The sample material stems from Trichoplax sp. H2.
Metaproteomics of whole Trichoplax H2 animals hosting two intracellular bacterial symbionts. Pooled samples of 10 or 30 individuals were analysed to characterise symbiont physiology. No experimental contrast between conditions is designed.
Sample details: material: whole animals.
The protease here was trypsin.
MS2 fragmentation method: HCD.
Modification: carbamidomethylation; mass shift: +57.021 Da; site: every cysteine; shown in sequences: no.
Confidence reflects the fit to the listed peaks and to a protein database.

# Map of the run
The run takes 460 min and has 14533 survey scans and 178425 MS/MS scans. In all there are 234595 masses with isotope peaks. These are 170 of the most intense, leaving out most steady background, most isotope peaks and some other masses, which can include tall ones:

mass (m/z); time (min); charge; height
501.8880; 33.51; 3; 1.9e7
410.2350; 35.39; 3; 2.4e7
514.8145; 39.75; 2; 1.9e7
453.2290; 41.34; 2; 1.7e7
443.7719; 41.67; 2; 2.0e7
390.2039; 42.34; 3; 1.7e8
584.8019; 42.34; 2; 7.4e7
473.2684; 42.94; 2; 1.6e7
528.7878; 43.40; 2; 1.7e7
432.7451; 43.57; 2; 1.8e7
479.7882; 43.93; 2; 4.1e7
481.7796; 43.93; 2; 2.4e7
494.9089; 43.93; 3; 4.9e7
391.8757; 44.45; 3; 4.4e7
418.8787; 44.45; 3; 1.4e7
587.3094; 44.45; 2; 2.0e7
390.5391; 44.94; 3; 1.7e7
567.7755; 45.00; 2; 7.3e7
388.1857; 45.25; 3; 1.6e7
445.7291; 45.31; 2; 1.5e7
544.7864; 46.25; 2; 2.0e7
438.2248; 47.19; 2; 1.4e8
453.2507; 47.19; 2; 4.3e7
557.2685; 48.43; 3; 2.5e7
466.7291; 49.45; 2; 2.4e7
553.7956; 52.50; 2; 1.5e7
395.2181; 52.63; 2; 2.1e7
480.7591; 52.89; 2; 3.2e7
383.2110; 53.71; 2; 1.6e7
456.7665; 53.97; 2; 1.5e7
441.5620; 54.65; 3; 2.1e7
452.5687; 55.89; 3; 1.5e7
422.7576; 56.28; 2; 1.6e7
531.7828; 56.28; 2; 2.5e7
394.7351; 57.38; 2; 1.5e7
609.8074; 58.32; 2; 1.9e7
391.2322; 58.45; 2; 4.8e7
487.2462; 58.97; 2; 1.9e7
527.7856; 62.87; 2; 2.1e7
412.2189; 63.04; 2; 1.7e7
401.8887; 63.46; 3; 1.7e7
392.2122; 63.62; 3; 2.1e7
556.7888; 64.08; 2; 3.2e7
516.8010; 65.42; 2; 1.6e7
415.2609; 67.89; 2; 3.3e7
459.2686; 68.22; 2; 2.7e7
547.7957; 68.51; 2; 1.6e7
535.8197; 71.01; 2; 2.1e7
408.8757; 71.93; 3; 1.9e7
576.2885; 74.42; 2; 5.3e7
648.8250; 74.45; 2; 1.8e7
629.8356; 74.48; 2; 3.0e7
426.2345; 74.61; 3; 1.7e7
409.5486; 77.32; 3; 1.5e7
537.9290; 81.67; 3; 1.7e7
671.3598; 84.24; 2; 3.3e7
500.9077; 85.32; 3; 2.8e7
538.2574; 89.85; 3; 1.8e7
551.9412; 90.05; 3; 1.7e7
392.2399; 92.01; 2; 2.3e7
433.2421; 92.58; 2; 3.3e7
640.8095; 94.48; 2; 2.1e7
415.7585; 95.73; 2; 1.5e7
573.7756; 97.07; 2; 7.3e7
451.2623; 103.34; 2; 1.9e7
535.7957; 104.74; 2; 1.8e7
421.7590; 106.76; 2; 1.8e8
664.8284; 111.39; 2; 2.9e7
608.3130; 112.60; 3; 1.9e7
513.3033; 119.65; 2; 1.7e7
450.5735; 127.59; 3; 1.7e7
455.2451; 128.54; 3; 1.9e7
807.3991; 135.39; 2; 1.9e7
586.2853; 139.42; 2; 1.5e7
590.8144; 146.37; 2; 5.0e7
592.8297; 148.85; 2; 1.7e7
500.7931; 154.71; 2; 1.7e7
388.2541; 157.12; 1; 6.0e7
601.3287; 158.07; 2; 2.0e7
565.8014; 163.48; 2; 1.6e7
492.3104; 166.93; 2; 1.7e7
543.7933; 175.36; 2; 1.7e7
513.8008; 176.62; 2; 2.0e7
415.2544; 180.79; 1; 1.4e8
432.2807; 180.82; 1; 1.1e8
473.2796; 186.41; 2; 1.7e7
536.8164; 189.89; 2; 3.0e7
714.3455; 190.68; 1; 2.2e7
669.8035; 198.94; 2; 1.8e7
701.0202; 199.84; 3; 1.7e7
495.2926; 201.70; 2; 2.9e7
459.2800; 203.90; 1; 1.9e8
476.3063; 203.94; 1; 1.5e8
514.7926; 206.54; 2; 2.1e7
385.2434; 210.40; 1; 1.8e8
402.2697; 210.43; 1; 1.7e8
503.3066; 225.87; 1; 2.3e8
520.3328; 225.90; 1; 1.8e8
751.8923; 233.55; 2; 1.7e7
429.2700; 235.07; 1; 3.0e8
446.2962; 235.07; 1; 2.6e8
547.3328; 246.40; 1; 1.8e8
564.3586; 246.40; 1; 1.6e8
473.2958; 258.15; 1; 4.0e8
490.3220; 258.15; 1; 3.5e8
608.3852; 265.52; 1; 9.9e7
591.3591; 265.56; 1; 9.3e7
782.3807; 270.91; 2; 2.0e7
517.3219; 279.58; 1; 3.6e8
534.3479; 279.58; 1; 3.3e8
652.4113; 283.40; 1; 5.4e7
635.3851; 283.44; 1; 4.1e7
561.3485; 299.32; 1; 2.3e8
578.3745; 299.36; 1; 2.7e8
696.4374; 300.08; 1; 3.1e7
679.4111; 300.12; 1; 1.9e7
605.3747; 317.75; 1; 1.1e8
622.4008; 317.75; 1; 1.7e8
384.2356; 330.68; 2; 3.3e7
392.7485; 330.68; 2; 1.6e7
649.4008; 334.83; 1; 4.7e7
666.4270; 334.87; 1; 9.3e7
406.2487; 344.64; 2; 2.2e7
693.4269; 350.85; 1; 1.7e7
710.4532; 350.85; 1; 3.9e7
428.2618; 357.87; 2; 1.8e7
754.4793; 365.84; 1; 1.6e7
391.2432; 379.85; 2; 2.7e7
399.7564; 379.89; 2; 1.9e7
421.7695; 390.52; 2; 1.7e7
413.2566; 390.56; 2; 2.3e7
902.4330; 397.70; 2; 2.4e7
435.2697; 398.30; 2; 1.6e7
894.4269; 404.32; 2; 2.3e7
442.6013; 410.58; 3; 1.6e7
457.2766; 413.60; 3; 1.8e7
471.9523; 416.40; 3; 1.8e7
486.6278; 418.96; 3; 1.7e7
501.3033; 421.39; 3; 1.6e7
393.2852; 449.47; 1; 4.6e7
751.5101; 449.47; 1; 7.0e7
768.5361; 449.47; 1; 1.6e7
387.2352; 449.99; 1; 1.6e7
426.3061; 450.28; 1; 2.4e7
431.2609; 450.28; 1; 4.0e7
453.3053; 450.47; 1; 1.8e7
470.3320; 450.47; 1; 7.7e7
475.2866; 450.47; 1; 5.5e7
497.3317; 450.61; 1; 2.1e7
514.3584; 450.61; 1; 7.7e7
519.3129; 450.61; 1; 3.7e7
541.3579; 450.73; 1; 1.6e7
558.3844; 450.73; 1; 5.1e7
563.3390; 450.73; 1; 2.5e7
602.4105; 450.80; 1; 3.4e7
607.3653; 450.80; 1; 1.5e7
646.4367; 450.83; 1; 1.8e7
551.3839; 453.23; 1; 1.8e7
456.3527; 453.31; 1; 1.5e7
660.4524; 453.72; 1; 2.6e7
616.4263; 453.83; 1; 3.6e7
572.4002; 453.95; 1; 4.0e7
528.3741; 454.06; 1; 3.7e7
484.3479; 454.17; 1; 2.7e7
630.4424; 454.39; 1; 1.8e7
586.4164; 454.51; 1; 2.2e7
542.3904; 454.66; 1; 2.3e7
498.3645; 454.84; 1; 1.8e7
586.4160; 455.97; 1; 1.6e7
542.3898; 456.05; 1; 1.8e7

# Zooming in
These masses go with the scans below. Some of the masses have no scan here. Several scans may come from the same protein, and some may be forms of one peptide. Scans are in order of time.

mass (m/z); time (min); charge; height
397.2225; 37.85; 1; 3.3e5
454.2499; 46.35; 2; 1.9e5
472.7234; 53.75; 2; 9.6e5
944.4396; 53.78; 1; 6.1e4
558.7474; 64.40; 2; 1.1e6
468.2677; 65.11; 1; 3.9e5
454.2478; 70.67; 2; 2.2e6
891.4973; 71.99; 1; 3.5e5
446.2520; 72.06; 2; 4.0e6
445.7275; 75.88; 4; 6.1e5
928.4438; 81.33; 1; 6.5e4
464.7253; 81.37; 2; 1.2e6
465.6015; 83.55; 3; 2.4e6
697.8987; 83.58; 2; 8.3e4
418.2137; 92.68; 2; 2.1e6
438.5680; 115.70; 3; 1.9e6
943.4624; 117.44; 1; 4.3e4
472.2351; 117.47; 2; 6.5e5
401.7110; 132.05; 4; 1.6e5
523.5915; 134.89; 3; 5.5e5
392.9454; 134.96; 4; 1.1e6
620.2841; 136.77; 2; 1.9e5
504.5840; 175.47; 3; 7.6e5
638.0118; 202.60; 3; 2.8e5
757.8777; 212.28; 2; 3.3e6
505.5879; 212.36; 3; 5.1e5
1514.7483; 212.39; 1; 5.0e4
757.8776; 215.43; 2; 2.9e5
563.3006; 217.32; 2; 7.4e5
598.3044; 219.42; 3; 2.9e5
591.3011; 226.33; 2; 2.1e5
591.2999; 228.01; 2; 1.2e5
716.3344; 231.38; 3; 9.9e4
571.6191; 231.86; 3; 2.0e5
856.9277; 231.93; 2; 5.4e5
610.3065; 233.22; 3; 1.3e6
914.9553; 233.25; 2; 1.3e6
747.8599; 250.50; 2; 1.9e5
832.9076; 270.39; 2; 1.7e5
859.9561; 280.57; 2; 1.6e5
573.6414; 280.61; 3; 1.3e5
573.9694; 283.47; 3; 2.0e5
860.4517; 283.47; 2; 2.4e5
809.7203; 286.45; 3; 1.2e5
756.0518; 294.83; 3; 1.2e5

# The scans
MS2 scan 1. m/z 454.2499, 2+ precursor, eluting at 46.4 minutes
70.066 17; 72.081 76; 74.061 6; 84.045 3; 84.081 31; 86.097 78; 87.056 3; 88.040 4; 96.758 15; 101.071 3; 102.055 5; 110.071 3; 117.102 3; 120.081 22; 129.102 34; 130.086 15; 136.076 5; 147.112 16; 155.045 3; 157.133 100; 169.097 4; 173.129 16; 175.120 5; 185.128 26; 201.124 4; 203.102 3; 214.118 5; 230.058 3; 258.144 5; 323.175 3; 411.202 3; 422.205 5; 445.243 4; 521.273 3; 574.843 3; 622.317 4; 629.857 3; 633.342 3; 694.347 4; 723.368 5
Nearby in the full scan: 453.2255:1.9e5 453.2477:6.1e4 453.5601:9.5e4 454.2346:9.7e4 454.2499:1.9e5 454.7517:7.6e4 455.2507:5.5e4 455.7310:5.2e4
Peak assignments:
147.112 y1
422.205 y3
521.273 y4
622.317 y5
723.368 y6
185.128 b2
129.102 y1-H2O
130.086 y1-NH3
258.144 y2-NH3
157.133 a2
445.243 parent-H2O^2
173.129 int TV-CO
201.124 int TV
203.102 int TT
72.081 V immonium
74.061 T immonium
84.045 Q-NH3 immonium
84.081 K-NH3 immonium
86.097 L/I immonium
101.071 Q immonium
Proposed peptides:
- AITTVM(+15.99)QK, 99%

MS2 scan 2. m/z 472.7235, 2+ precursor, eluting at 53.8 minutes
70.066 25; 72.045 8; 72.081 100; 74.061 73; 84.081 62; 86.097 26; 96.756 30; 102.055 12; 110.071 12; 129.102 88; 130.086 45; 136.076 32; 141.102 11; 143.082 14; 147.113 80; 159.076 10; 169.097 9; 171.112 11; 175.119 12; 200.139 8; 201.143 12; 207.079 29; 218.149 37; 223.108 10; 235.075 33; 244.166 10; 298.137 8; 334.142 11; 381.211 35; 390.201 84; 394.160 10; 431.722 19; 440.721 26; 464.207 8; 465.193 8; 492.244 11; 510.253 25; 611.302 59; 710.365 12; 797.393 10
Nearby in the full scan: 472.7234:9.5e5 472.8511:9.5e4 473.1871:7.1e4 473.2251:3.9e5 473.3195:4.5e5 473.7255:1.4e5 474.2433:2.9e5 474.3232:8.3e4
Peak assignments:
147.113 y1
218.149 y2
381.211 y3
510.253 y4
611.302 y5
710.365 y6
797.393 y7
235.075 b2
334.142 b3
129.102 y1-H2O
130.086 y1-NH3
200.139 y2-H2O
492.244 y4-H2O
390.201 y7-H2O^2
207.079 a2
440.721 parent-CH4SO^2
464.207 parent-NH3^2
394.160 int TEY
465.193 int TEYA
72.081 V immonium
74.061 T immonium
84.081 K-NH3 immonium
102.055 E immonium
136.076 Y immonium
Proposed peptides:
- M(+15.99)SVTEYAK, 99%

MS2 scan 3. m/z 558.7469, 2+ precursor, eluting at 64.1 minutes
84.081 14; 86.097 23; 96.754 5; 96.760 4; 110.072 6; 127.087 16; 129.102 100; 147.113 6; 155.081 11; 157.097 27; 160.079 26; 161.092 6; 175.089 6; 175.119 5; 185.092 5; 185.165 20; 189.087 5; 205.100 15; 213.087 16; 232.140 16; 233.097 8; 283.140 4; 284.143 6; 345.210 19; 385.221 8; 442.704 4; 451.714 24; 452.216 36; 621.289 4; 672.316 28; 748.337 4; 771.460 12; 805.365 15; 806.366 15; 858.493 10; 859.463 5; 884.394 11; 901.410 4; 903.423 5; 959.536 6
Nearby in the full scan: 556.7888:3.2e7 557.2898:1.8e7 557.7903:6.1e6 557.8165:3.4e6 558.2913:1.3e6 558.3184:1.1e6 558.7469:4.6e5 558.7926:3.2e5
Peak assignments:
147.113 y1
345.210 y3
672.316 y6
884.394 y8
442.704 y8^2
233.097 b2
129.102 y1-H2O
205.100 a2
84.081 K-NH3 immonium
Proposed peptides:
- MTPDPDDPTK, 90%

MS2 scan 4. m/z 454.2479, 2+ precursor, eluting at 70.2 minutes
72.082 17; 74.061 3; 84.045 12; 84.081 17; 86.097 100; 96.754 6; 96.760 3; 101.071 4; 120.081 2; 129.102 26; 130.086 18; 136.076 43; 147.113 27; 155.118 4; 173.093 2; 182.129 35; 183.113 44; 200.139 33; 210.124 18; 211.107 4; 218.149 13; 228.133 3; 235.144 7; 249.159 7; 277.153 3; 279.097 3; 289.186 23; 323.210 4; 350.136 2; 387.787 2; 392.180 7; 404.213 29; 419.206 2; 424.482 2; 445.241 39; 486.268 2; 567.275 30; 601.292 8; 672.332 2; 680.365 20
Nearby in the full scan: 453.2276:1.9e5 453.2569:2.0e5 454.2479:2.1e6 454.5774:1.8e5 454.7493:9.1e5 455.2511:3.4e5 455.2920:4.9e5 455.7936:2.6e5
Peak assignments:
147.113 y1
218.149 y2
289.186 y3
404.213 y4
567.275 y5
680.365 y6
228.133 b2
129.102 y1-H2O
130.086 y1-NH3
210.124 b2-H2O
211.107 b2-NH3
323.210 b3-H2O
486.268 b4-H2O
601.292 b5-H2O
672.332 b6-H2O
101.071 a1
200.139 a2
445.241 parent-H2O^2
249.159 int LY-CO
277.153 int LY
279.097 int YD
350.136 int YDA
392.180 int LYD
72.082 V immonium
84.045 Q-NH3 immonium
84.081 K-NH3 immonium
86.097 L/I immonium
136.076 Y immonium
Proposed peptides:
- QVLYDAAK, 99%

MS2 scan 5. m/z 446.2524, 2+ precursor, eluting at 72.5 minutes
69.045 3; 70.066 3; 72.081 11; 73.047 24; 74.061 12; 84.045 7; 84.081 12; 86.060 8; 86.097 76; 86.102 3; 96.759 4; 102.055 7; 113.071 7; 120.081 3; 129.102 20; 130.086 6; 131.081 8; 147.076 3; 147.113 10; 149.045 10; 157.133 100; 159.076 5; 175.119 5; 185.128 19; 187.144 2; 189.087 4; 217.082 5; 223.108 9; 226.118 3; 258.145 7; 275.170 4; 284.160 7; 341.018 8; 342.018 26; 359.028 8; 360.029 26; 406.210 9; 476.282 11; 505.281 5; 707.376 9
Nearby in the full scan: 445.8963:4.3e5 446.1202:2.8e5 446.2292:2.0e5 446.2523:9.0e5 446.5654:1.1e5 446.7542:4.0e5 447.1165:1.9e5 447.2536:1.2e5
Relative to scan 1, this peptide measures about 16.00 Da lighter. The peaks in common include that scan's b2 and y1. Moved by the same mass: that scan's y3 to 406.210, y4 to 505.281, y6 to 707.376.
Peak assignments:
147.113 y1
275.170 y2
406.210 y3
505.281 y4
707.376 y6
185.128 b2
129.102 y1-H2O
130.086 y1-NH3
258.145 y2-NH3
157.133 a2
72.081 V immonium
74.061 T immonium
84.045 Q-NH3 immonium
84.081 K-NH3 immonium
86.097 L/I immonium
Proposed peptides:
- AITTVMQK, 99%

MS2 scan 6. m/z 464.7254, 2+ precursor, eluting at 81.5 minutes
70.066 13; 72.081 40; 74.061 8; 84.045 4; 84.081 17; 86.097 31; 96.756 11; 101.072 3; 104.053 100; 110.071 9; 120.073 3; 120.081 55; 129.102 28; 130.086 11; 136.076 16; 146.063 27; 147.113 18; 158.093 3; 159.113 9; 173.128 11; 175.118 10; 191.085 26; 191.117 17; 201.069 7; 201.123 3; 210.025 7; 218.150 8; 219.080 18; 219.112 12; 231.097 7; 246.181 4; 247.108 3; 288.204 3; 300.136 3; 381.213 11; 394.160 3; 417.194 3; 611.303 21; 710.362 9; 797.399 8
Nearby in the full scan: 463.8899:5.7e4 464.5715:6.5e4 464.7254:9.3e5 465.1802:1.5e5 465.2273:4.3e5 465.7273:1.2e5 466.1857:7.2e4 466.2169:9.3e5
Relative to scan 2, this peptide measures about 16.00 Da lighter. Shared peaks include that scan's y1, y2, y3, y5 and y7. Shifted by that mass: that scan's b2 to 219.080.
Peak assignments:
147.113 y1
218.150 y2
381.213 y3
611.303 y5
797.399 y7
219.080 b2
129.102 y1-H2O
130.086 y1-NH3
201.123 y2-NH3
201.069 b2-H2O
300.136 b3-H2O
191.085 a2
231.097 int TE
394.160 int TEY
72.081 V immonium
74.061 T immonium
84.045 E-H2O immonium
84.081 K-NH3 immonium
104.053 M immonium
136.076 Y immonium
Proposed peptides:
- MSVTEYAK, 99%

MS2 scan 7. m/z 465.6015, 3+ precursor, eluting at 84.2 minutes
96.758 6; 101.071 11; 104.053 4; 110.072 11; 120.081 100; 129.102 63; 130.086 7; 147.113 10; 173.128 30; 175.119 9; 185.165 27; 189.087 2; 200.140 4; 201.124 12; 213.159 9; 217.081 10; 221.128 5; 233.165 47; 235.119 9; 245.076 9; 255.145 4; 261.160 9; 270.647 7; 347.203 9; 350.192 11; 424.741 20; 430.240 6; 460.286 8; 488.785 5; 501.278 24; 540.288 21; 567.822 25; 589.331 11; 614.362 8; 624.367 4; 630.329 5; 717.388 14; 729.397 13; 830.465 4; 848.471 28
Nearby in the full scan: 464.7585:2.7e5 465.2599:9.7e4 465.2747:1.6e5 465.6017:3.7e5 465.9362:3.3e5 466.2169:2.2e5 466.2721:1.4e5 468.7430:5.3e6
Peak assignments:
175.119 y1
430.240 y4
501.278 y5
614.362 y6
848.471 y8
424.741 y8^2
488.785 y9^2
567.822 y11^2
624.367 y12^2
261.160 b2
255.145 y2-NH3
830.465 y8-H2O
233.165 a2
173.128 int LS-CO
200.140 int AK
201.124 int LS
235.119 int PH
110.072 H immonium
120.081 F immonium
Proposed peptides:
- FLSAKPHIAASPR, 99%

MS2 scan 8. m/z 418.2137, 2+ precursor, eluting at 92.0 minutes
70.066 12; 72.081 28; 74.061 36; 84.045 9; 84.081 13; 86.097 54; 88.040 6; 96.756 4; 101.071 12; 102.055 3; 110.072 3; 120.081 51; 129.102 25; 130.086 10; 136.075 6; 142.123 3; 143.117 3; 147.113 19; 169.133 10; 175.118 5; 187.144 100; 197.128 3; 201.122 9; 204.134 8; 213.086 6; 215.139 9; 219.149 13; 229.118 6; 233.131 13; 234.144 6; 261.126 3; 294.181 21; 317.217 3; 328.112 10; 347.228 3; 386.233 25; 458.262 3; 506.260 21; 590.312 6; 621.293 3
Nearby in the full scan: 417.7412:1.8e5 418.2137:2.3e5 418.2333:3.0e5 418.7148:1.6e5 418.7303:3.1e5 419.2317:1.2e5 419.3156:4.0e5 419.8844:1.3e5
Peak assignments:
147.113 y1
294.181 y2
506.260 y4
621.293 y5
215.139 b2
129.102 y1-H2O
130.086 y1-NH3
197.128 b2-H2O
74.061 a1
187.144 a2
201.122 int ID-CO
213.086 int DP
229.118 int ID
328.112 int DPD
70.066 P immonium
84.081 K-NH3 immonium
86.097 L/I immonium
88.040 D immonium
120.081 F immonium
Proposed peptides:
- TIDPDFK, 95%

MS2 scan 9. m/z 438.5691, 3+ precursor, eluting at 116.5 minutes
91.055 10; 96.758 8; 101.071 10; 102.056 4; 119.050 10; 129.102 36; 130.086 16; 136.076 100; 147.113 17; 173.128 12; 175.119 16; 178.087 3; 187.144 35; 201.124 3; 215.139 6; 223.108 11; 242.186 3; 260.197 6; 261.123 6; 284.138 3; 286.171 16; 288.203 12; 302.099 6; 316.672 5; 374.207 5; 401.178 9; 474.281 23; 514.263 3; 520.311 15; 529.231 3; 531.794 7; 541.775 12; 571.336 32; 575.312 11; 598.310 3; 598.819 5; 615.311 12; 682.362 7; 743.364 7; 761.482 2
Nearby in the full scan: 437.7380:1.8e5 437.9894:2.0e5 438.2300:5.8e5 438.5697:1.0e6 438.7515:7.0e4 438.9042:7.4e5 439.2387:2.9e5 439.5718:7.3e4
Peak assignments:
175.119 y1
288.203 y2
474.281 y3
571.336 y4
286.171 y4^2
215.139 b2
615.311 b5
743.364 b6
682.362 y5-NH3
541.775 y8-NH3^2
598.310 y9-NH3^2
187.144 a2
401.178 int RED
514.263 int IRED
101.071 Q immonium
102.056 E immonium
Proposed peptides:
- TIREDQPWLR, 99%

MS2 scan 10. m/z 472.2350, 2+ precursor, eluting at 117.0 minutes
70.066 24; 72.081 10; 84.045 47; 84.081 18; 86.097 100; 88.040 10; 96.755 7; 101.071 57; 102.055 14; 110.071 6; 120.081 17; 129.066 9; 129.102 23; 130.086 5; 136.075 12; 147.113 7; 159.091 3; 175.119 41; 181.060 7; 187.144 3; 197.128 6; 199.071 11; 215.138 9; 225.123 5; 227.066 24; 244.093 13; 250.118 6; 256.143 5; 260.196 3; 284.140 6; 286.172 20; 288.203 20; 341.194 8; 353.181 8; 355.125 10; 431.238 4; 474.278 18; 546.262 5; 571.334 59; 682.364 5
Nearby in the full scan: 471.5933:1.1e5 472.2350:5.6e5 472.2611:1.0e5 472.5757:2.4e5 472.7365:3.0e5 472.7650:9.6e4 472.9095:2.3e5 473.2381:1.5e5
Relative to scan 9, this peptide measures about 370.23 Da lighter. Recurring here: scan 9's y1, y2, y3, y4 and y4^2.
Peak assignments:
175.119 y1
288.203 y2
474.278 y3
571.334 y4
286.172 y4^2
682.364 y5-NH3
227.066 b2-H2O
355.125 b3-H2O
102.055 a1
244.093 int DQ
256.143 int PW-CO
284.140 int PW
70.066 P immonium
84.045 E-H2O immonium
86.097 L/I immonium
88.040 D immonium
101.071 Q immonium
159.091 W immonium
Proposed peptides:
- EDQPWLR, 95%

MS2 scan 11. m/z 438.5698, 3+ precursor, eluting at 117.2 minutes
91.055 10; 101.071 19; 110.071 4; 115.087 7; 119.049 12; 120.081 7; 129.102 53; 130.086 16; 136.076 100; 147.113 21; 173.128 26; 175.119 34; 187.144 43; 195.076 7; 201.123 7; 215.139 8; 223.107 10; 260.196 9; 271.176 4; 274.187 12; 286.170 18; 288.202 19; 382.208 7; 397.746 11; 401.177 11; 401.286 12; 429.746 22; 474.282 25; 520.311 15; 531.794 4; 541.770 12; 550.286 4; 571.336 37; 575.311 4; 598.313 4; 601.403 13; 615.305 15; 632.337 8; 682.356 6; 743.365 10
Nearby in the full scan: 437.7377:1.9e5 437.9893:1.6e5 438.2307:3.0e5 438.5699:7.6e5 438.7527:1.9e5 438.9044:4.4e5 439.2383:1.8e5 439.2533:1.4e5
Same precursor as scan 9. The peaks in common include that scan's b2, b5, b6, y1, y2, y3, y4 and y4^2.
Peak assignments:
175.119 y1
288.202 y2
474.282 y3
571.336 y4
286.170 y4^2
550.286 y8^2
215.139 b2
615.305 b5
743.365 b6
271.176 y2-NH3
682.356 y5-NH3
541.770 y8-NH3^2
598.313 y9-NH3^2
187.144 a2
401.177 int RED
101.071 Q immonium
Proposed peptides:
- TIREDQPWLR, 99%

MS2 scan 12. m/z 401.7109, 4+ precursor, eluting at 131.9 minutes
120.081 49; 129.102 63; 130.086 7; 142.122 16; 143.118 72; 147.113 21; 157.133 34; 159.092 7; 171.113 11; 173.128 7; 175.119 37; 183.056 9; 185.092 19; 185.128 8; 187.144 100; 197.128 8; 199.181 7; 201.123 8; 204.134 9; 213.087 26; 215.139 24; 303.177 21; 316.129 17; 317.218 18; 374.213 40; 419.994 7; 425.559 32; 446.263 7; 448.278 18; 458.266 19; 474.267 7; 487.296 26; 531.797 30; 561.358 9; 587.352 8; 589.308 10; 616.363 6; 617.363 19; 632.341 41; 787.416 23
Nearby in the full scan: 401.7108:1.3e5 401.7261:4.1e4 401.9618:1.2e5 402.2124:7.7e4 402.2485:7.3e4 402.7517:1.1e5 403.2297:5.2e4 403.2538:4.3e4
Peak assignments:
175.119 y1
303.177 y3
374.213 y4
487.296 y5
787.416 y7
458.266 y8^2
531.797 y9^2
589.308 y10^2
425.559 y11^3
215.139 b2
197.128 b2-H2O
187.144 a2
157.133 int LA-CO
185.092 int DP-CO
185.128 int LA
213.087 int DP
120.081 F immonium
Proposed peptides:
- TIDPDFKYHLAGAR, 99%

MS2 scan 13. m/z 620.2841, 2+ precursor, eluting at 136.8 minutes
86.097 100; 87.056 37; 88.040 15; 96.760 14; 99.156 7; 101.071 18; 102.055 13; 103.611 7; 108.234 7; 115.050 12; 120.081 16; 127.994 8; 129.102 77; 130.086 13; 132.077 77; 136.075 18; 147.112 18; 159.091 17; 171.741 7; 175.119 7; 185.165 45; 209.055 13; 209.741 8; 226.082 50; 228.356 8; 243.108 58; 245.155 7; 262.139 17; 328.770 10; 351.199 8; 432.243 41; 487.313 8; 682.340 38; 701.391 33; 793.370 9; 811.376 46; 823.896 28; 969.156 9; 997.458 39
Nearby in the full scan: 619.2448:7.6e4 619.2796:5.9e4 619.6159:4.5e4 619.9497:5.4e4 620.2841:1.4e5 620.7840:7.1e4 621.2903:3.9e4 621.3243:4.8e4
Peak assignments:
147.112 y1
262.139 y2
432.243 y4
682.340 y6
811.376 y7
997.458 y8
243.108 b2
129.102 y1-H2O
130.086 y1-NH3
793.370 y7-H2O
226.082 b2-NH3
87.056 a1
86.097 L/I immonium
88.040 D immonium
101.071 Q immonium
102.055 E immonium
136.075 Y immonium
159.091 W immonium
Proposed peptides:
- NQWESYGLDK, 99%

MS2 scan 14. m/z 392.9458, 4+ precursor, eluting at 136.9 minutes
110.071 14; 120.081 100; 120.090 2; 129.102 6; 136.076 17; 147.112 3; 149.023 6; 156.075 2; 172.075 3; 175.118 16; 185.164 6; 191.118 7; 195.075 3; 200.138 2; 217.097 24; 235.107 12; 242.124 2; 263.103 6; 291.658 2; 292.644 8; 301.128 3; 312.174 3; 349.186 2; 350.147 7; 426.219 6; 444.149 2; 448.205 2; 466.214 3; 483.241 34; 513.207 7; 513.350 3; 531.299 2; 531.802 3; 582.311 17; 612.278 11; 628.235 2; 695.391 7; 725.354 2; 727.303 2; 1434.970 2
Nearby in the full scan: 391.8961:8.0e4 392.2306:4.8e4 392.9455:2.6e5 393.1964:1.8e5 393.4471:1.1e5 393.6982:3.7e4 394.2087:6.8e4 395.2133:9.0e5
Peak assignments:
175.118 y1
312.174 y2
426.219 y3
483.241 y4
242.124 y4^2
582.311 y5
291.658 y5^2
695.391 y6
263.103 b2
466.214 y4-NH3
235.107 a2
301.128 int HY
350.147 int PDH
513.207 int PDHY
612.278 int PDHYV
725.354 int PDHYVL
110.071 H immonium
120.081 F immonium
136.076 Y immonium
Proposed peptides:
- FDPDHYVLVGNHR, 99%

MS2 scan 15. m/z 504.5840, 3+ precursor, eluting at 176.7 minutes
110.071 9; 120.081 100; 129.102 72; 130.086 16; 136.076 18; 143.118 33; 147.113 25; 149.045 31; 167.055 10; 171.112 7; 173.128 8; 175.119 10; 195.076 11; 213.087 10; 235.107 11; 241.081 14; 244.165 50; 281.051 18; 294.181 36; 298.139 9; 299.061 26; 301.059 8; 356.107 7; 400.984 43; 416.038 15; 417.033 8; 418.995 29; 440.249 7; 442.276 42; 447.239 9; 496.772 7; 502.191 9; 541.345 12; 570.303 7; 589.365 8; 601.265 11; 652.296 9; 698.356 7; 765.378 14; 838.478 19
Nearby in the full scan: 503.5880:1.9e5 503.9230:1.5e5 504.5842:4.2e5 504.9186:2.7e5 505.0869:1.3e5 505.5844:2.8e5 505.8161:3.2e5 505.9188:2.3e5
Peak assignments:
147.113 y1
294.181 y2
652.296 y5
765.378 y6
447.239 y7^2
496.772 y8^2
570.303 y9^2
129.102 y1-H2O
130.086 y1-NH3
241.081 b2-NH3
356.107 b3-NH3
502.191 b4-H2O
601.265 b5-H2O
120.081 F immonium
Proposed peptides:
- QEDFVKLENDFK, 99%

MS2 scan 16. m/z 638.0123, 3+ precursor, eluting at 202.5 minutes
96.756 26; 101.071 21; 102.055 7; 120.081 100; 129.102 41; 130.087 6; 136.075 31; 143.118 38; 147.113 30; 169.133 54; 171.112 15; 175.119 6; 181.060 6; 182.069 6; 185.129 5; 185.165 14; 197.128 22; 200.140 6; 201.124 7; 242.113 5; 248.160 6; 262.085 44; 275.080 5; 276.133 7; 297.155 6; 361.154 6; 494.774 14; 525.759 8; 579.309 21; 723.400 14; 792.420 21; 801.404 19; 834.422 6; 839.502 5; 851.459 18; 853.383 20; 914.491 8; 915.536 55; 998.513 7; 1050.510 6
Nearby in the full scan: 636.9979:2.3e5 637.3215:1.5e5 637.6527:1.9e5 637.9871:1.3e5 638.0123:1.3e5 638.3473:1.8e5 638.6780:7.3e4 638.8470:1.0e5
Peak assignments:
147.113 y1
723.400 y6
851.459 y7
998.513 y8
801.404 b8
914.491 b9
130.087 y1-NH3
834.422 y7-NH3
129.102 a2
101.071 Q immonium
120.081 F immonium
136.075 Y immonium
Proposed peptides:
- VGLKDSSNIFQYQATIK, 90%

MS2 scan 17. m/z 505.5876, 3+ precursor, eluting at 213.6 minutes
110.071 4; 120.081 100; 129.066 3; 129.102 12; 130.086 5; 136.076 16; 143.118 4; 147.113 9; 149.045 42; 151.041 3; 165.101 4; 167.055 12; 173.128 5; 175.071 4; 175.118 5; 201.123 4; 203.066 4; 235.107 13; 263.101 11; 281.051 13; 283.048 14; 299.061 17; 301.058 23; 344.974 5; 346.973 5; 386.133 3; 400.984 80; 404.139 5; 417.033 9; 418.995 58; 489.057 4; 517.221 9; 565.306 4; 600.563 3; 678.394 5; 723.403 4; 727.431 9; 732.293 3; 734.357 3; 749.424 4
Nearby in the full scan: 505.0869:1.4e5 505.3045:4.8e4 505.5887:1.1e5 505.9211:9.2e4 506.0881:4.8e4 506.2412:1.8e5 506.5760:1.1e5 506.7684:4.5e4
Against scan 16, this peptide measures about 397.27 Da lighter. The peaks in common include scan 16's y1 and y6. Shifted by that mass: that scan's b8 to 404.139 (b4 here), b9 to 517.221 (b5 here).
Peak assignments:
147.113 y1
723.403 y6
203.066 b2
404.139 b4
517.221 b5
129.102 y1-H2O
130.086 y1-NH3
386.133 b4-H2O
175.071 a2
120.081 F immonium
136.076 Y immonium
Proposed peptides:
- DSSNIFQYQATIK, 90%

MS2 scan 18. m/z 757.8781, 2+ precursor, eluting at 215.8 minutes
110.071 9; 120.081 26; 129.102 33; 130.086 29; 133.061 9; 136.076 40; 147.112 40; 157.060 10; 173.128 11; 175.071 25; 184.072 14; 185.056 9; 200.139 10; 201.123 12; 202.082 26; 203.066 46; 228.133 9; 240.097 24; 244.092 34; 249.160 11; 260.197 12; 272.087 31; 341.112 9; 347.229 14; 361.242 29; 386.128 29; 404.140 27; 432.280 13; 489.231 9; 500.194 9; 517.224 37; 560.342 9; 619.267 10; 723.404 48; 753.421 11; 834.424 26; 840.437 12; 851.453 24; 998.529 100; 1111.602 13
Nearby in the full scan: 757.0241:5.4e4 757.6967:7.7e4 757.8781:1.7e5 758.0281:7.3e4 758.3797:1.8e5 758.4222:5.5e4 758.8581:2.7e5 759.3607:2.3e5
Same neutral mass as scan 17, in a different charge state, but 2 min later. The peaks in common include that scan's b2, b4, b5, y1 and y6.
Peak assignments:
147.112 y1
260.197 y2
361.242 y3
432.280 y4
560.342 y5
723.404 y6
851.453 y7
998.529 y8
1111.602 y9
203.066 b2
404.140 b4
517.224 b5
129.102 y1-H2O
130.086 y1-NH3
834.424 y7-NH3
185.056 b2-H2O
272.087 b3-H2O
386.128 b4-H2O
500.194 b5-NH3
175.071 a2
489.231 a5
184.072 int SN-H2O
200.139 int NI-CO
202.082 int SN
228.133 int NI
120.081 F immonium
136.076 Y immonium
Proposed peptides:
- DSSNIFQYQATIK, 99%

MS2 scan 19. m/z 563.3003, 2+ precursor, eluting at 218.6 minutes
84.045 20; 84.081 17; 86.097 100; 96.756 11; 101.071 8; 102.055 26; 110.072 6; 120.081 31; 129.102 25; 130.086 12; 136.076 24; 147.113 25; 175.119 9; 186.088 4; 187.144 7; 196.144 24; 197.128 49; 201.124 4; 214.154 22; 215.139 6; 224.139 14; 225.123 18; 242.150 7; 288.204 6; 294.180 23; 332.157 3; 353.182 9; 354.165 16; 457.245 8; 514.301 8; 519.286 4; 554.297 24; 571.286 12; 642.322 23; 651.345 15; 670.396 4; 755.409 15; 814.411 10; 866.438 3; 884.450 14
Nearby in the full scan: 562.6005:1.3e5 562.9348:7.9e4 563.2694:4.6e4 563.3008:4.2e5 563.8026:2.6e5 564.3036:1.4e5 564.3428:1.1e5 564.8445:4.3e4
Peak assignments:
147.113 y1
294.180 y2
457.245 y3
571.286 y4
642.322 y5
755.409 y6
884.450 y7
242.150 b2
129.102 y1-H2O
130.086 y1-NH3
866.438 y7-H2O
224.139 b2-H2O
225.123 b2-NH3
353.182 b3-H2O
354.165 b3-NH3
651.345 b6-H2O
814.411 b7-H2O
101.071 a1
214.154 a2
554.297 parent-H2O^2
186.088 int AN
84.045 E-H2O immonium
84.081 K-NH3 immonium
86.097 L/I immonium
102.055 E immonium
120.081 F immonium
136.076 Y immonium
Proposed peptides:
- QLELANYFK, 99%

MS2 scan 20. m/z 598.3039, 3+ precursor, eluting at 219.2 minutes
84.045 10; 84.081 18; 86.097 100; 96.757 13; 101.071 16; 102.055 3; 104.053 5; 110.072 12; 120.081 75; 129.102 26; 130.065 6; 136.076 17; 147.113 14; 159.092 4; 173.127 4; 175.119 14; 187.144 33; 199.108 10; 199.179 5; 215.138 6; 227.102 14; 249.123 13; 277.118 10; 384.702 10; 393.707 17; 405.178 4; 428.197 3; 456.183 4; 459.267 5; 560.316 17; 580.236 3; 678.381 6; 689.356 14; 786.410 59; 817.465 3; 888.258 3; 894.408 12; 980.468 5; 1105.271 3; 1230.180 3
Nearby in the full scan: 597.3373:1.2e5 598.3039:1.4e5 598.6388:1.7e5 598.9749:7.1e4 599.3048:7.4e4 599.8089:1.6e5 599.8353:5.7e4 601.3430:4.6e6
Peak assignments:
175.119 y1
459.267 y4
560.316 y5
689.356 y6
786.410 y7
393.707 y7^2
894.408 b7
384.702 y7-H2O^2
199.108 int PE-CO
227.102 int PE
84.045 E-H2O immonium
84.081 K-NH3 immonium
86.097 L/I immonium
101.071 Q immonium
102.055 E immonium
120.081 F immonium
136.076 Y immonium
159.092 W immonium
Proposed peptides:
- KYPDGWFLPETGVQR, 90%

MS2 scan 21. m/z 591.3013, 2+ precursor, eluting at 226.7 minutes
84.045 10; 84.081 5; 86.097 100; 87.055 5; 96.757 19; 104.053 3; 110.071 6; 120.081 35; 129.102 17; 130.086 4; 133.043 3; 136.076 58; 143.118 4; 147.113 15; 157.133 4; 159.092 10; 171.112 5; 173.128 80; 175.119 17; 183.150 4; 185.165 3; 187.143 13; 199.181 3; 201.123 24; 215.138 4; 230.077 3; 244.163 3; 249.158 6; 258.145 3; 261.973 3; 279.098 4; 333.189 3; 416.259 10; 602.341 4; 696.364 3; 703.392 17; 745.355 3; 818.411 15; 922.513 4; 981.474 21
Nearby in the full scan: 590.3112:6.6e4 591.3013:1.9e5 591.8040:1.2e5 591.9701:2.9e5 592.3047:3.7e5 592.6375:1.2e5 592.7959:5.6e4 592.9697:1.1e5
Peak assignments:
175.119 y1
416.259 y3
602.341 y4
703.392 y5
818.411 y6
981.474 y7
201.123 b2
173.128 a2
279.098 int YD
84.045 Q-NH3 immonium
86.097 L/I immonium
136.076 Y immonium
159.092 W immonium
Proposed peptides:
- SLYDTWLQR, 99%

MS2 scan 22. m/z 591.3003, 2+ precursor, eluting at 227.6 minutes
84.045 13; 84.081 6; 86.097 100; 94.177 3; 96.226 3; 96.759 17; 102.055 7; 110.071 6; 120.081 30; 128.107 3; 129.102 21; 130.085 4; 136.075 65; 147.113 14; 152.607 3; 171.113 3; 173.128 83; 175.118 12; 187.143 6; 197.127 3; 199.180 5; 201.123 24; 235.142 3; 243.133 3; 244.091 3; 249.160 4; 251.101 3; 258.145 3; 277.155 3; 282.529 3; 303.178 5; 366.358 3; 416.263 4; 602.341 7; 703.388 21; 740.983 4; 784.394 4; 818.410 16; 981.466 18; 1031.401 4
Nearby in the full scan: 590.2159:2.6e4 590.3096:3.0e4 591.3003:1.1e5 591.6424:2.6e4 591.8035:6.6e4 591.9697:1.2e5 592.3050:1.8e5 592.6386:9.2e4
The same precursor as scan 21. Shared peaks include that scan's b2, y1, y3, y4, y5, y6 and y7.
Peak assignments:
175.118 y1
303.178 y2
416.263 y3
602.341 y4
703.388 y5
818.410 y6
981.466 y7
201.123 b2
173.128 a2
249.160 int LY-CO
277.155 int LY
84.045 Q-NH3 immonium
86.097 L/I immonium
136.075 Y immonium
Proposed peptides:
- SLYDTWLQR, 99%

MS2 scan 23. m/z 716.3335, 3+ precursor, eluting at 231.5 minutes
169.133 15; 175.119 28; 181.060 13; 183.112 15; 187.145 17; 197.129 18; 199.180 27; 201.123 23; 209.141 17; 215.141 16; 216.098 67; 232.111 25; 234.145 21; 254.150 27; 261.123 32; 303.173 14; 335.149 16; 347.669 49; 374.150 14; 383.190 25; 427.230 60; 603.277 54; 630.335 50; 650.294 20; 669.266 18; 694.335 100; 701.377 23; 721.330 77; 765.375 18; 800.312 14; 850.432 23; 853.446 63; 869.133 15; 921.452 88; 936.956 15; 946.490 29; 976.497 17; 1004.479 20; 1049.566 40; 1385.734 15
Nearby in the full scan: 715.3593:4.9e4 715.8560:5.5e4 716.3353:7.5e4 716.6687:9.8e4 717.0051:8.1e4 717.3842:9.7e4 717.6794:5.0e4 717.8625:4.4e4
Peak assignments:
175.119 y1
694.335 y5
347.669 y5^2
765.375 y6
383.190 y6^2
216.098 b2
630.335 y5-CH4SO
701.377 y6-CH4SO
Proposed peptides:
- SQPYVGSLGAGSDYAPFM(+15.99)QR, 90%

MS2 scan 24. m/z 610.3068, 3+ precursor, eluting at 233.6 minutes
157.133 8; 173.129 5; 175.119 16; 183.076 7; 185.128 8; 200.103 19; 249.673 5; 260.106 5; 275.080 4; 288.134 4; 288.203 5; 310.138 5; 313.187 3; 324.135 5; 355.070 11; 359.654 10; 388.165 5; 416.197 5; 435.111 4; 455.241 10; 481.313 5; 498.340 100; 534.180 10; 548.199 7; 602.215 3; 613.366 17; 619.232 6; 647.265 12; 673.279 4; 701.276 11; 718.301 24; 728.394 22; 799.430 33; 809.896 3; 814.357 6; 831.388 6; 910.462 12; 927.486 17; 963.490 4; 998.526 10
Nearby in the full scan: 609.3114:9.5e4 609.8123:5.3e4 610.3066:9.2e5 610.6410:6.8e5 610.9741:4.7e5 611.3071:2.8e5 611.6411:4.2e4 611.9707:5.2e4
Peak assignments:
175.119 y1
288.203 y2
498.340 y4
249.673 y4^2
613.366 y5
728.394 y6
799.430 y7
927.486 y8
998.526 y9
260.106 b2
534.180 b4
647.265 b5
718.301 b6
831.388 b7
481.313 y4-NH3
910.462 y8-NH3
455.241 y8-H2O^2
701.276 b6-NH3
814.357 b7-NH3
157.133 int LA-CO
185.128 int LA
200.103 int AQ
275.080 int CN
313.187 int LAQ
388.165 int CNL
435.111 int CCN
548.199 int CCNL
Proposed peptides:
- VCCNLALAQADDPILR, 99%

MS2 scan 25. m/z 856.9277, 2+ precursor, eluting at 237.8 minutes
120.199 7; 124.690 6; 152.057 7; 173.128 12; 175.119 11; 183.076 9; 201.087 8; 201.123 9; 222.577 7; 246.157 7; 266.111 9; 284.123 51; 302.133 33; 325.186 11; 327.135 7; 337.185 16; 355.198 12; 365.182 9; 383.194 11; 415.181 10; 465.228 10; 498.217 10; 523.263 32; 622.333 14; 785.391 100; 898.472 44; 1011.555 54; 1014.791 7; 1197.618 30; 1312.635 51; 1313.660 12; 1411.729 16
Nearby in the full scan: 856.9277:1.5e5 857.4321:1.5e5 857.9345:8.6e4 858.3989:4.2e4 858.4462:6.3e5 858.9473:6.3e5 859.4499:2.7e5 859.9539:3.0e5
Peak assignments:
175.119 y1
246.157 y2
523.263 y4
622.333 y5
785.391 y6
898.472 y7
1011.555 y8
1197.618 y10
1312.635 y11
1411.729 y12
201.087 b2
302.133 b3
183.076 b2-H2O
284.123 b3-H2O
383.194 b4-H2O
498.217 b5-H2O
173.128 int TV-CO
201.123 int TV
415.181 int DGEL
Proposed peptides:
- EATVDGELIYVNYAR, 99%

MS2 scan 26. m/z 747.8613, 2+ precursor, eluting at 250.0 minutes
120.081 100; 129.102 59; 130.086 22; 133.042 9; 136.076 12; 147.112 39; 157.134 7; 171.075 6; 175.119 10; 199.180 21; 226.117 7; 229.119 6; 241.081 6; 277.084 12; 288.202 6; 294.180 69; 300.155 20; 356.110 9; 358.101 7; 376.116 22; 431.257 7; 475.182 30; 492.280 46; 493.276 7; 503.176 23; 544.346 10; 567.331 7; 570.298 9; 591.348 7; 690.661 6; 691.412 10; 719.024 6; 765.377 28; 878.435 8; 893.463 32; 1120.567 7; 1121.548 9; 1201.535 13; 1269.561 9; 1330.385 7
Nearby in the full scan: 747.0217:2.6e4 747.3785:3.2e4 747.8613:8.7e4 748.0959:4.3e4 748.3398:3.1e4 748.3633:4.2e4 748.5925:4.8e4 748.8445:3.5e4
Against scan 15, this peptide measures about 17.02 Da lighter. Shared peaks include scan 15's y1, y2 and y6.
Peak assignments:
147.112 y1
294.180 y2
765.377 y6
893.463 y7
241.081 b2
356.110 b3
503.176 b4
1201.535 b10
129.102 y1-H2O
130.086 y1-NH3
475.182 a4
120.081 F immonium
Proposed peptides:
- (-17.03)-QEDFVKLENDFK, 99%

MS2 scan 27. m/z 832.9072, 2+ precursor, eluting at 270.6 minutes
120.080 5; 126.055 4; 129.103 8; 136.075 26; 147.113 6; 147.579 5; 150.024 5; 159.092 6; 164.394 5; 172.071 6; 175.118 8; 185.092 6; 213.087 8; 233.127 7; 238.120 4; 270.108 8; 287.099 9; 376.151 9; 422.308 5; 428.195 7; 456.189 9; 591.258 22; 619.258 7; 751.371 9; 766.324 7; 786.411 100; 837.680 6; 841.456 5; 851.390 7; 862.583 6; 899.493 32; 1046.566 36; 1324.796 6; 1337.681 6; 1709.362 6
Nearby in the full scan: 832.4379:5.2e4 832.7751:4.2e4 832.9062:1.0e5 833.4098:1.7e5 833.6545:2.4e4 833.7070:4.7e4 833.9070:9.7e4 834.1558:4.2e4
Compared with scan 20, this peptide measures about 128.09 Da lighter. Recurring here: scan 20's y1 and y7. Shifted by that mass: scan 20's b7 to 766.324 (b6 here).
Peak assignments:
175.118 y1
786.411 y7
899.493 y8
1046.566 y9
751.371 y13^2
376.151 b3
619.258 b5
766.324 b6
233.127 a2
591.258 a5
185.092 int PD-CO
213.087 int PD
270.108 int PDG
456.189 int PDGW
120.080 F immonium
136.075 Y immonium
159.092 W immonium
Proposed peptides:
- YPDGWFLPETGVQR, 90%

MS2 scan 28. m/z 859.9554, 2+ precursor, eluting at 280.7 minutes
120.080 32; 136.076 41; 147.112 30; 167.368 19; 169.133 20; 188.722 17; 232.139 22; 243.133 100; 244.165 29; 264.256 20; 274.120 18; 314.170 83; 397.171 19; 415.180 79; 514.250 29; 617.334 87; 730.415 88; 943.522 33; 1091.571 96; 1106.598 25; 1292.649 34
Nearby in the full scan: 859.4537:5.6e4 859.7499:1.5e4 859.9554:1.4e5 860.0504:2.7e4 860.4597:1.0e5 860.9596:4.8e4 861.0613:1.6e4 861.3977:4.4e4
Peak assignments:
232.139 y2
617.334 y6
730.415 y7
943.522 y9
1106.598 y10
1292.649 y12
243.133 b2
314.170 b3
136.076 Y immonium
Proposed peptides:
- IEALDAYNVIGTINGR, 99%

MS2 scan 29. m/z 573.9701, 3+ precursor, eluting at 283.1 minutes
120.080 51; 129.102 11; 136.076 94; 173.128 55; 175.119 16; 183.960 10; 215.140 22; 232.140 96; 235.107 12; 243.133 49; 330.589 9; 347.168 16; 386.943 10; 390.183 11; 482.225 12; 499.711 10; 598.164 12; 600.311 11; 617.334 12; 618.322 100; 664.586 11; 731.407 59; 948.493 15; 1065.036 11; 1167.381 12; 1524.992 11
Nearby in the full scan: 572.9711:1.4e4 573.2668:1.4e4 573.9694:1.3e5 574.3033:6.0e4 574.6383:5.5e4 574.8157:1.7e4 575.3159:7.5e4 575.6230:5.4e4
Relative to scan 28, this peptide measures about 0.99 Da heavier. Recurring here: that scan's b2 and y2. Moved by the same mass: that scan's y6 to 618.322, y7 to 731.407.
Peak assignments:
175.119 y1
232.140 y2
347.168 y3
618.322 y6
731.407 y7
243.133 b2
600.311 y6-H2O
215.140 a2
235.107 int AY
136.076 Y immonium
Proposed peptides:
- IEALDAYNVIGTIN(+0.98)GR, 90%

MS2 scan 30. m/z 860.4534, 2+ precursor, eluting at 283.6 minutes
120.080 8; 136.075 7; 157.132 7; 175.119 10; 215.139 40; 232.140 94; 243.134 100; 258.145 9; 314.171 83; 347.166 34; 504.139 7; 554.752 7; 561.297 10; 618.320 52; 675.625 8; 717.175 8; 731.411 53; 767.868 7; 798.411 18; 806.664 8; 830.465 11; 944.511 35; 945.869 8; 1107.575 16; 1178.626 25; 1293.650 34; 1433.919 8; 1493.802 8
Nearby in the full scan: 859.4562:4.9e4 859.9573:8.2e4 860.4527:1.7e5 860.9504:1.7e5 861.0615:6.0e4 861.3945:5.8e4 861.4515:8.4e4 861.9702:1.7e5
The same neutral mass as scan 29, in a different charge state. The peaks in common include that scan's b2, y1, y2, y3, y6 and y7.
Peak assignments:
175.119 y1
232.140 y2
347.166 y3
561.297 y5
618.320 y6
731.411 y7
830.465 y8
944.511 y9
1107.575 y10
1178.626 y11
1293.650 y12
243.134 b2
314.171 b3
215.139 a2
136.075 Y immonium
Proposed peptides:
- IEALDAYNVIGTIN(+0.98)GR, 90%

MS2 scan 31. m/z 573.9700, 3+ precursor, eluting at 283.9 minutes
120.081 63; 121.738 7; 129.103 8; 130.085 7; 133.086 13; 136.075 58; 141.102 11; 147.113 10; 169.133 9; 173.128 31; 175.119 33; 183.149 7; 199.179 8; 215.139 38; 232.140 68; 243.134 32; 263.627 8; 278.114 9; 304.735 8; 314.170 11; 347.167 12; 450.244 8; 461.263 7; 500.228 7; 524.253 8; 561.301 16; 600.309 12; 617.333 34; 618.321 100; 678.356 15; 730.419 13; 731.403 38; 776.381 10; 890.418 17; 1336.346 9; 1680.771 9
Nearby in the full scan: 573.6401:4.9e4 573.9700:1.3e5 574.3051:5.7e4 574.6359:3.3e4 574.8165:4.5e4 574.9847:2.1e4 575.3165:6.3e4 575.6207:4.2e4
The same precursor as scan 29. Shared peaks include that scan's b2, y1, y2, y3, y6 and y7.
Peak assignments:
175.119 y1
232.140 y2
347.167 y3
561.301 y5
618.321 y6
731.403 y7
243.134 b2
314.170 b3
776.381 b7
890.418 b8
600.309 y6-H2O
215.139 a2
278.114 int YN
136.075 Y immonium
Proposed peptides:
- IEALDAYNVIGTIN(+0.98)GR, 99%

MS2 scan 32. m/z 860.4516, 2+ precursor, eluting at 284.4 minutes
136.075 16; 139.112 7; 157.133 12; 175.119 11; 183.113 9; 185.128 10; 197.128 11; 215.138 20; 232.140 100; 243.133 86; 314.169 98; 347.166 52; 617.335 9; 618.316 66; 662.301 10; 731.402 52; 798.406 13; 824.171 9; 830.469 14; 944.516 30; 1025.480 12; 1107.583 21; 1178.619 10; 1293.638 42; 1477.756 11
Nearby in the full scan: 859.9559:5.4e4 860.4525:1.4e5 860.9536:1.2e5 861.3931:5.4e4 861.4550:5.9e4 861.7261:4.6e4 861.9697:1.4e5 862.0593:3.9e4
Same neutral mass as scan 29, at another charge. Shared peaks include scan 29's b2, y1, y2, y3, y6 and y7.
Peak assignments:
175.119 y1
232.140 y2
347.166 y3
618.316 y6
731.402 y7
830.469 y8
944.516 y9
1107.583 y10
1178.619 y11
1293.638 y12
1477.756 y14
243.133 b2
314.169 b3
215.138 a2
157.133 int AL-CO
185.128 int AL
136.075 Y immonium
Proposed peptides:
- IEALDAYNVIGTIN(+0.98)GR, 99%

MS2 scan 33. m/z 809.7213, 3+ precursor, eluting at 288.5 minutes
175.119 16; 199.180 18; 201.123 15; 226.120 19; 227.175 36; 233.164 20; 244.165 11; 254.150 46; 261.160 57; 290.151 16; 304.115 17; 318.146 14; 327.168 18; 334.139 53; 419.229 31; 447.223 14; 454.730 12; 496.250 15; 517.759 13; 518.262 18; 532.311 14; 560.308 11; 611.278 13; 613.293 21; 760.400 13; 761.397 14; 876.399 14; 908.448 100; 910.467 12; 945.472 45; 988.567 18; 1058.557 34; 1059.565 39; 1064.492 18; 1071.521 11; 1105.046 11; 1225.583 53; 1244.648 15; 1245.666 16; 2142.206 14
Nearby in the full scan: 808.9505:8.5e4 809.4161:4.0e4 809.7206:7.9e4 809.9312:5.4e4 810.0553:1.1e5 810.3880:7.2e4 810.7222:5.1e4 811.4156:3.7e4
Peak assignments:
175.119 y1
496.250 y4
611.278 y5
908.448 y8
454.730 y8^2
1071.521 y9
1225.583 y11
613.293 y11^2
419.229 b4
532.311 b5
876.399 b9
254.150 b3-H2O
244.165 a3
318.146 int PGY
327.168 int PQT
Proposed peptides:
- GTLFLGDGDPQTPGYPSIDSAYR, 90%

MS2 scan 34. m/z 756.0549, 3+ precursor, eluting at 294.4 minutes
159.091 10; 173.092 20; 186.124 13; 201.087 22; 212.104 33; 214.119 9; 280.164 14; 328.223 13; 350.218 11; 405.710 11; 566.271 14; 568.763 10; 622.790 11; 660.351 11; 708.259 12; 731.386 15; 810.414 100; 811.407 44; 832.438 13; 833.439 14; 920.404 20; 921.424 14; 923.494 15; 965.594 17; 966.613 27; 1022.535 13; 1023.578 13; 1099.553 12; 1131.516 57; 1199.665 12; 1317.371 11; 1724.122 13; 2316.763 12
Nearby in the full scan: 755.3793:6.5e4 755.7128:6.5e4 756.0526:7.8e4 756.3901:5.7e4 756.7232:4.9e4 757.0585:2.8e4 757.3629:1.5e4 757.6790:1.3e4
Peak assignments:
810.414 y7
405.710 y7^2
923.494 y8
731.386 y13^2
350.218 b3
920.404 b8
1131.516 b10
622.790 b11^2
Proposed peptides:
- VLHPDENDPNIVLPFNAYAK, 90%

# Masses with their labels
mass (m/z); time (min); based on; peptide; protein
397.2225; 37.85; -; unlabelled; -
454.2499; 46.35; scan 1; AITTVM(+15.99)QK; glutamate carboxypeptidase II (B3SAI0)
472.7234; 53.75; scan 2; M(+15.99)SVTEYAK; glutamate carboxypeptidase II (B3SAI0)
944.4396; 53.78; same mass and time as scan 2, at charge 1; M(+15.99)SVTEYAK; glutamate carboxypeptidase II (B3SAI0)
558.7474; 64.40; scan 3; MTPDPDDPTK; glutamate carboxypeptidase II (B3SAI0)
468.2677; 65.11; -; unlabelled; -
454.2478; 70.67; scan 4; QVLYDAAK; glutamate carboxypeptidase II (B3SAI0)
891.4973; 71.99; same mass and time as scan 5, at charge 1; AITTVMQK; glutamate carboxypeptidase II (B3SAI0)
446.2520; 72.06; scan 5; AITTVMQK; glutamate carboxypeptidase II (B3SAI0)
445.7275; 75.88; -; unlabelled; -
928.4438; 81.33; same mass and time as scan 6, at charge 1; MSVTEYAK; glutamate carboxypeptidase II (B3SAI0)
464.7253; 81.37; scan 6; MSVTEYAK; glutamate carboxypeptidase II (B3SAI0)
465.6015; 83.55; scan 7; FLSAKPHIAASPR; glutamate carboxypeptidase II (B3SAI0)
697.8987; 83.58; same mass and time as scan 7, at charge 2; FLSAKPHIAASPR; glutamate carboxypeptidase II (B3SAI0)
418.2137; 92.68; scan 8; TIDPDFK; glutamate carboxypeptidase II (B3SAI0)
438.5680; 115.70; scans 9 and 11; TIREDQPWLR; glutamate carboxypeptidase II (B3SAI0)
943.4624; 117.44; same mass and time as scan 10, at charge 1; EDQPWLR; glutamate carboxypeptidase II (B3SAI0)
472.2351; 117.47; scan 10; EDQPWLR; glutamate carboxypeptidase II (B3SAI0)
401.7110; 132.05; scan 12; TIDPDFKYHLAGAR; glutamate carboxypeptidase II (B3SAI0)
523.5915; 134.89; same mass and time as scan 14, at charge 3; FDPDHYVLVGNHR; glutamate carboxypeptidase II (B3SAI0)
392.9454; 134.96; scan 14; FDPDHYVLVGNHR; glutamate carboxypeptidase II (B3SAI0)
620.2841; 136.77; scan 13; NQWESYGLDK; glutamate carboxypeptidase II (B3SAI0)
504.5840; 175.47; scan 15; QEDFVKLENDFK; glutamate carboxypeptidase II (B3SAI0)
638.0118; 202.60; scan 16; VGLKDSSNIFQYQATIK; glutamate carboxypeptidase II (B3SAI0)
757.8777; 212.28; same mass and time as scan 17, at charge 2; DSSNIFQYQATIK; glutamate carboxypeptidase II (B3SAI0)
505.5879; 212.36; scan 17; DSSNIFQYQATIK; glutamate carboxypeptidase II (B3SAI0)
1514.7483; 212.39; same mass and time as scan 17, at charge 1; DSSNIFQYQATIK; glutamate carboxypeptidase II (B3SAI0)
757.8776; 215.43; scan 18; DSSNIFQYQATIK; glutamate carboxypeptidase II (B3SAI0)
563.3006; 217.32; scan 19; QLELANYFK; glutamate carboxypeptidase II (B3SAI0)
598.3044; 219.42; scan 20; KYPDGWFLPETGVQR; glutamate carboxypeptidase II (B3SAI0)
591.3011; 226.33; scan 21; SLYDTWLQR; glutamate carboxypeptidase II (B3SAI0)
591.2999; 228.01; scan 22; SLYDTWLQR; glutamate carboxypeptidase II (B3SAI0)
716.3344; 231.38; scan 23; SQPYVGSLGAGSDYAPFM(+15.99)QR; glutamate carboxypeptidase II (B3SAI0)
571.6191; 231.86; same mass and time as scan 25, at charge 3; EATVDGELIYVNYAR; glutamate carboxypeptidase II (B3SAI0)
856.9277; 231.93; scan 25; EATVDGELIYVNYAR; glutamate carboxypeptidase II (B3SAI0)
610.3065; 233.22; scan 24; VCCNLALAQADDPILR; glutamate carboxypeptidase II (B3SAI0)
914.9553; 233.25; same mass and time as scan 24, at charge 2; VCCNLALAQADDPILR; glutamate carboxypeptidase II (B3SAI0)
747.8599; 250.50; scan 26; (-17.03)-QEDFVKLENDFK; glutamate carboxypeptidase II (B3SAI0)
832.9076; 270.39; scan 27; YPDGWFLPETGVQR; glutamate carboxypeptidase II (B3SAI0)
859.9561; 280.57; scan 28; IEALDAYNVIGTINGR; glutamate carboxypeptidase II (B3SAI0)
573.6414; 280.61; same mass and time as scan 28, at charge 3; IEALDAYNVIGTINGR; glutamate carboxypeptidase II (B3SAI0)
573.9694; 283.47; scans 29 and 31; IEALDAYNVIGTIN(+0.98)GR; glutamate carboxypeptidase II (B3SAI0)
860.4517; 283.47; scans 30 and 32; IEALDAYNVIGTIN(+0.98)GR; glutamate carboxypeptidase II (B3SAI0)
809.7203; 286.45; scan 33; GTLFLGDGDPQTPGYPSIDSAYR; glutamate carboxypeptidase II (B3SAI0)
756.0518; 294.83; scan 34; VLHPDENDPNIVLPFNAYAK; glutamate carboxypeptidase II (B3SAI0)

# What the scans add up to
- Scans 1, 2, 3, 4, 5, 6, 7, 8, 9, 10, 11, 12, 13, 14, 15, 16, 17, 18, 19, 20, 21, 22, 23, 24, 25, 26, 27, 28, 29, 30, 31, 32, 33 and 34: 24 peptides of glutamate carboxypeptidase II (TRIADDRAFT_64334, B3SAI0, Trichoplax adhaerens). These scans cover residues 6-37, 58-74, 77-123, 171-208, 279-307, 330-337, 402-428, 435-454, 492-529 and 576-585 of its 670 residues.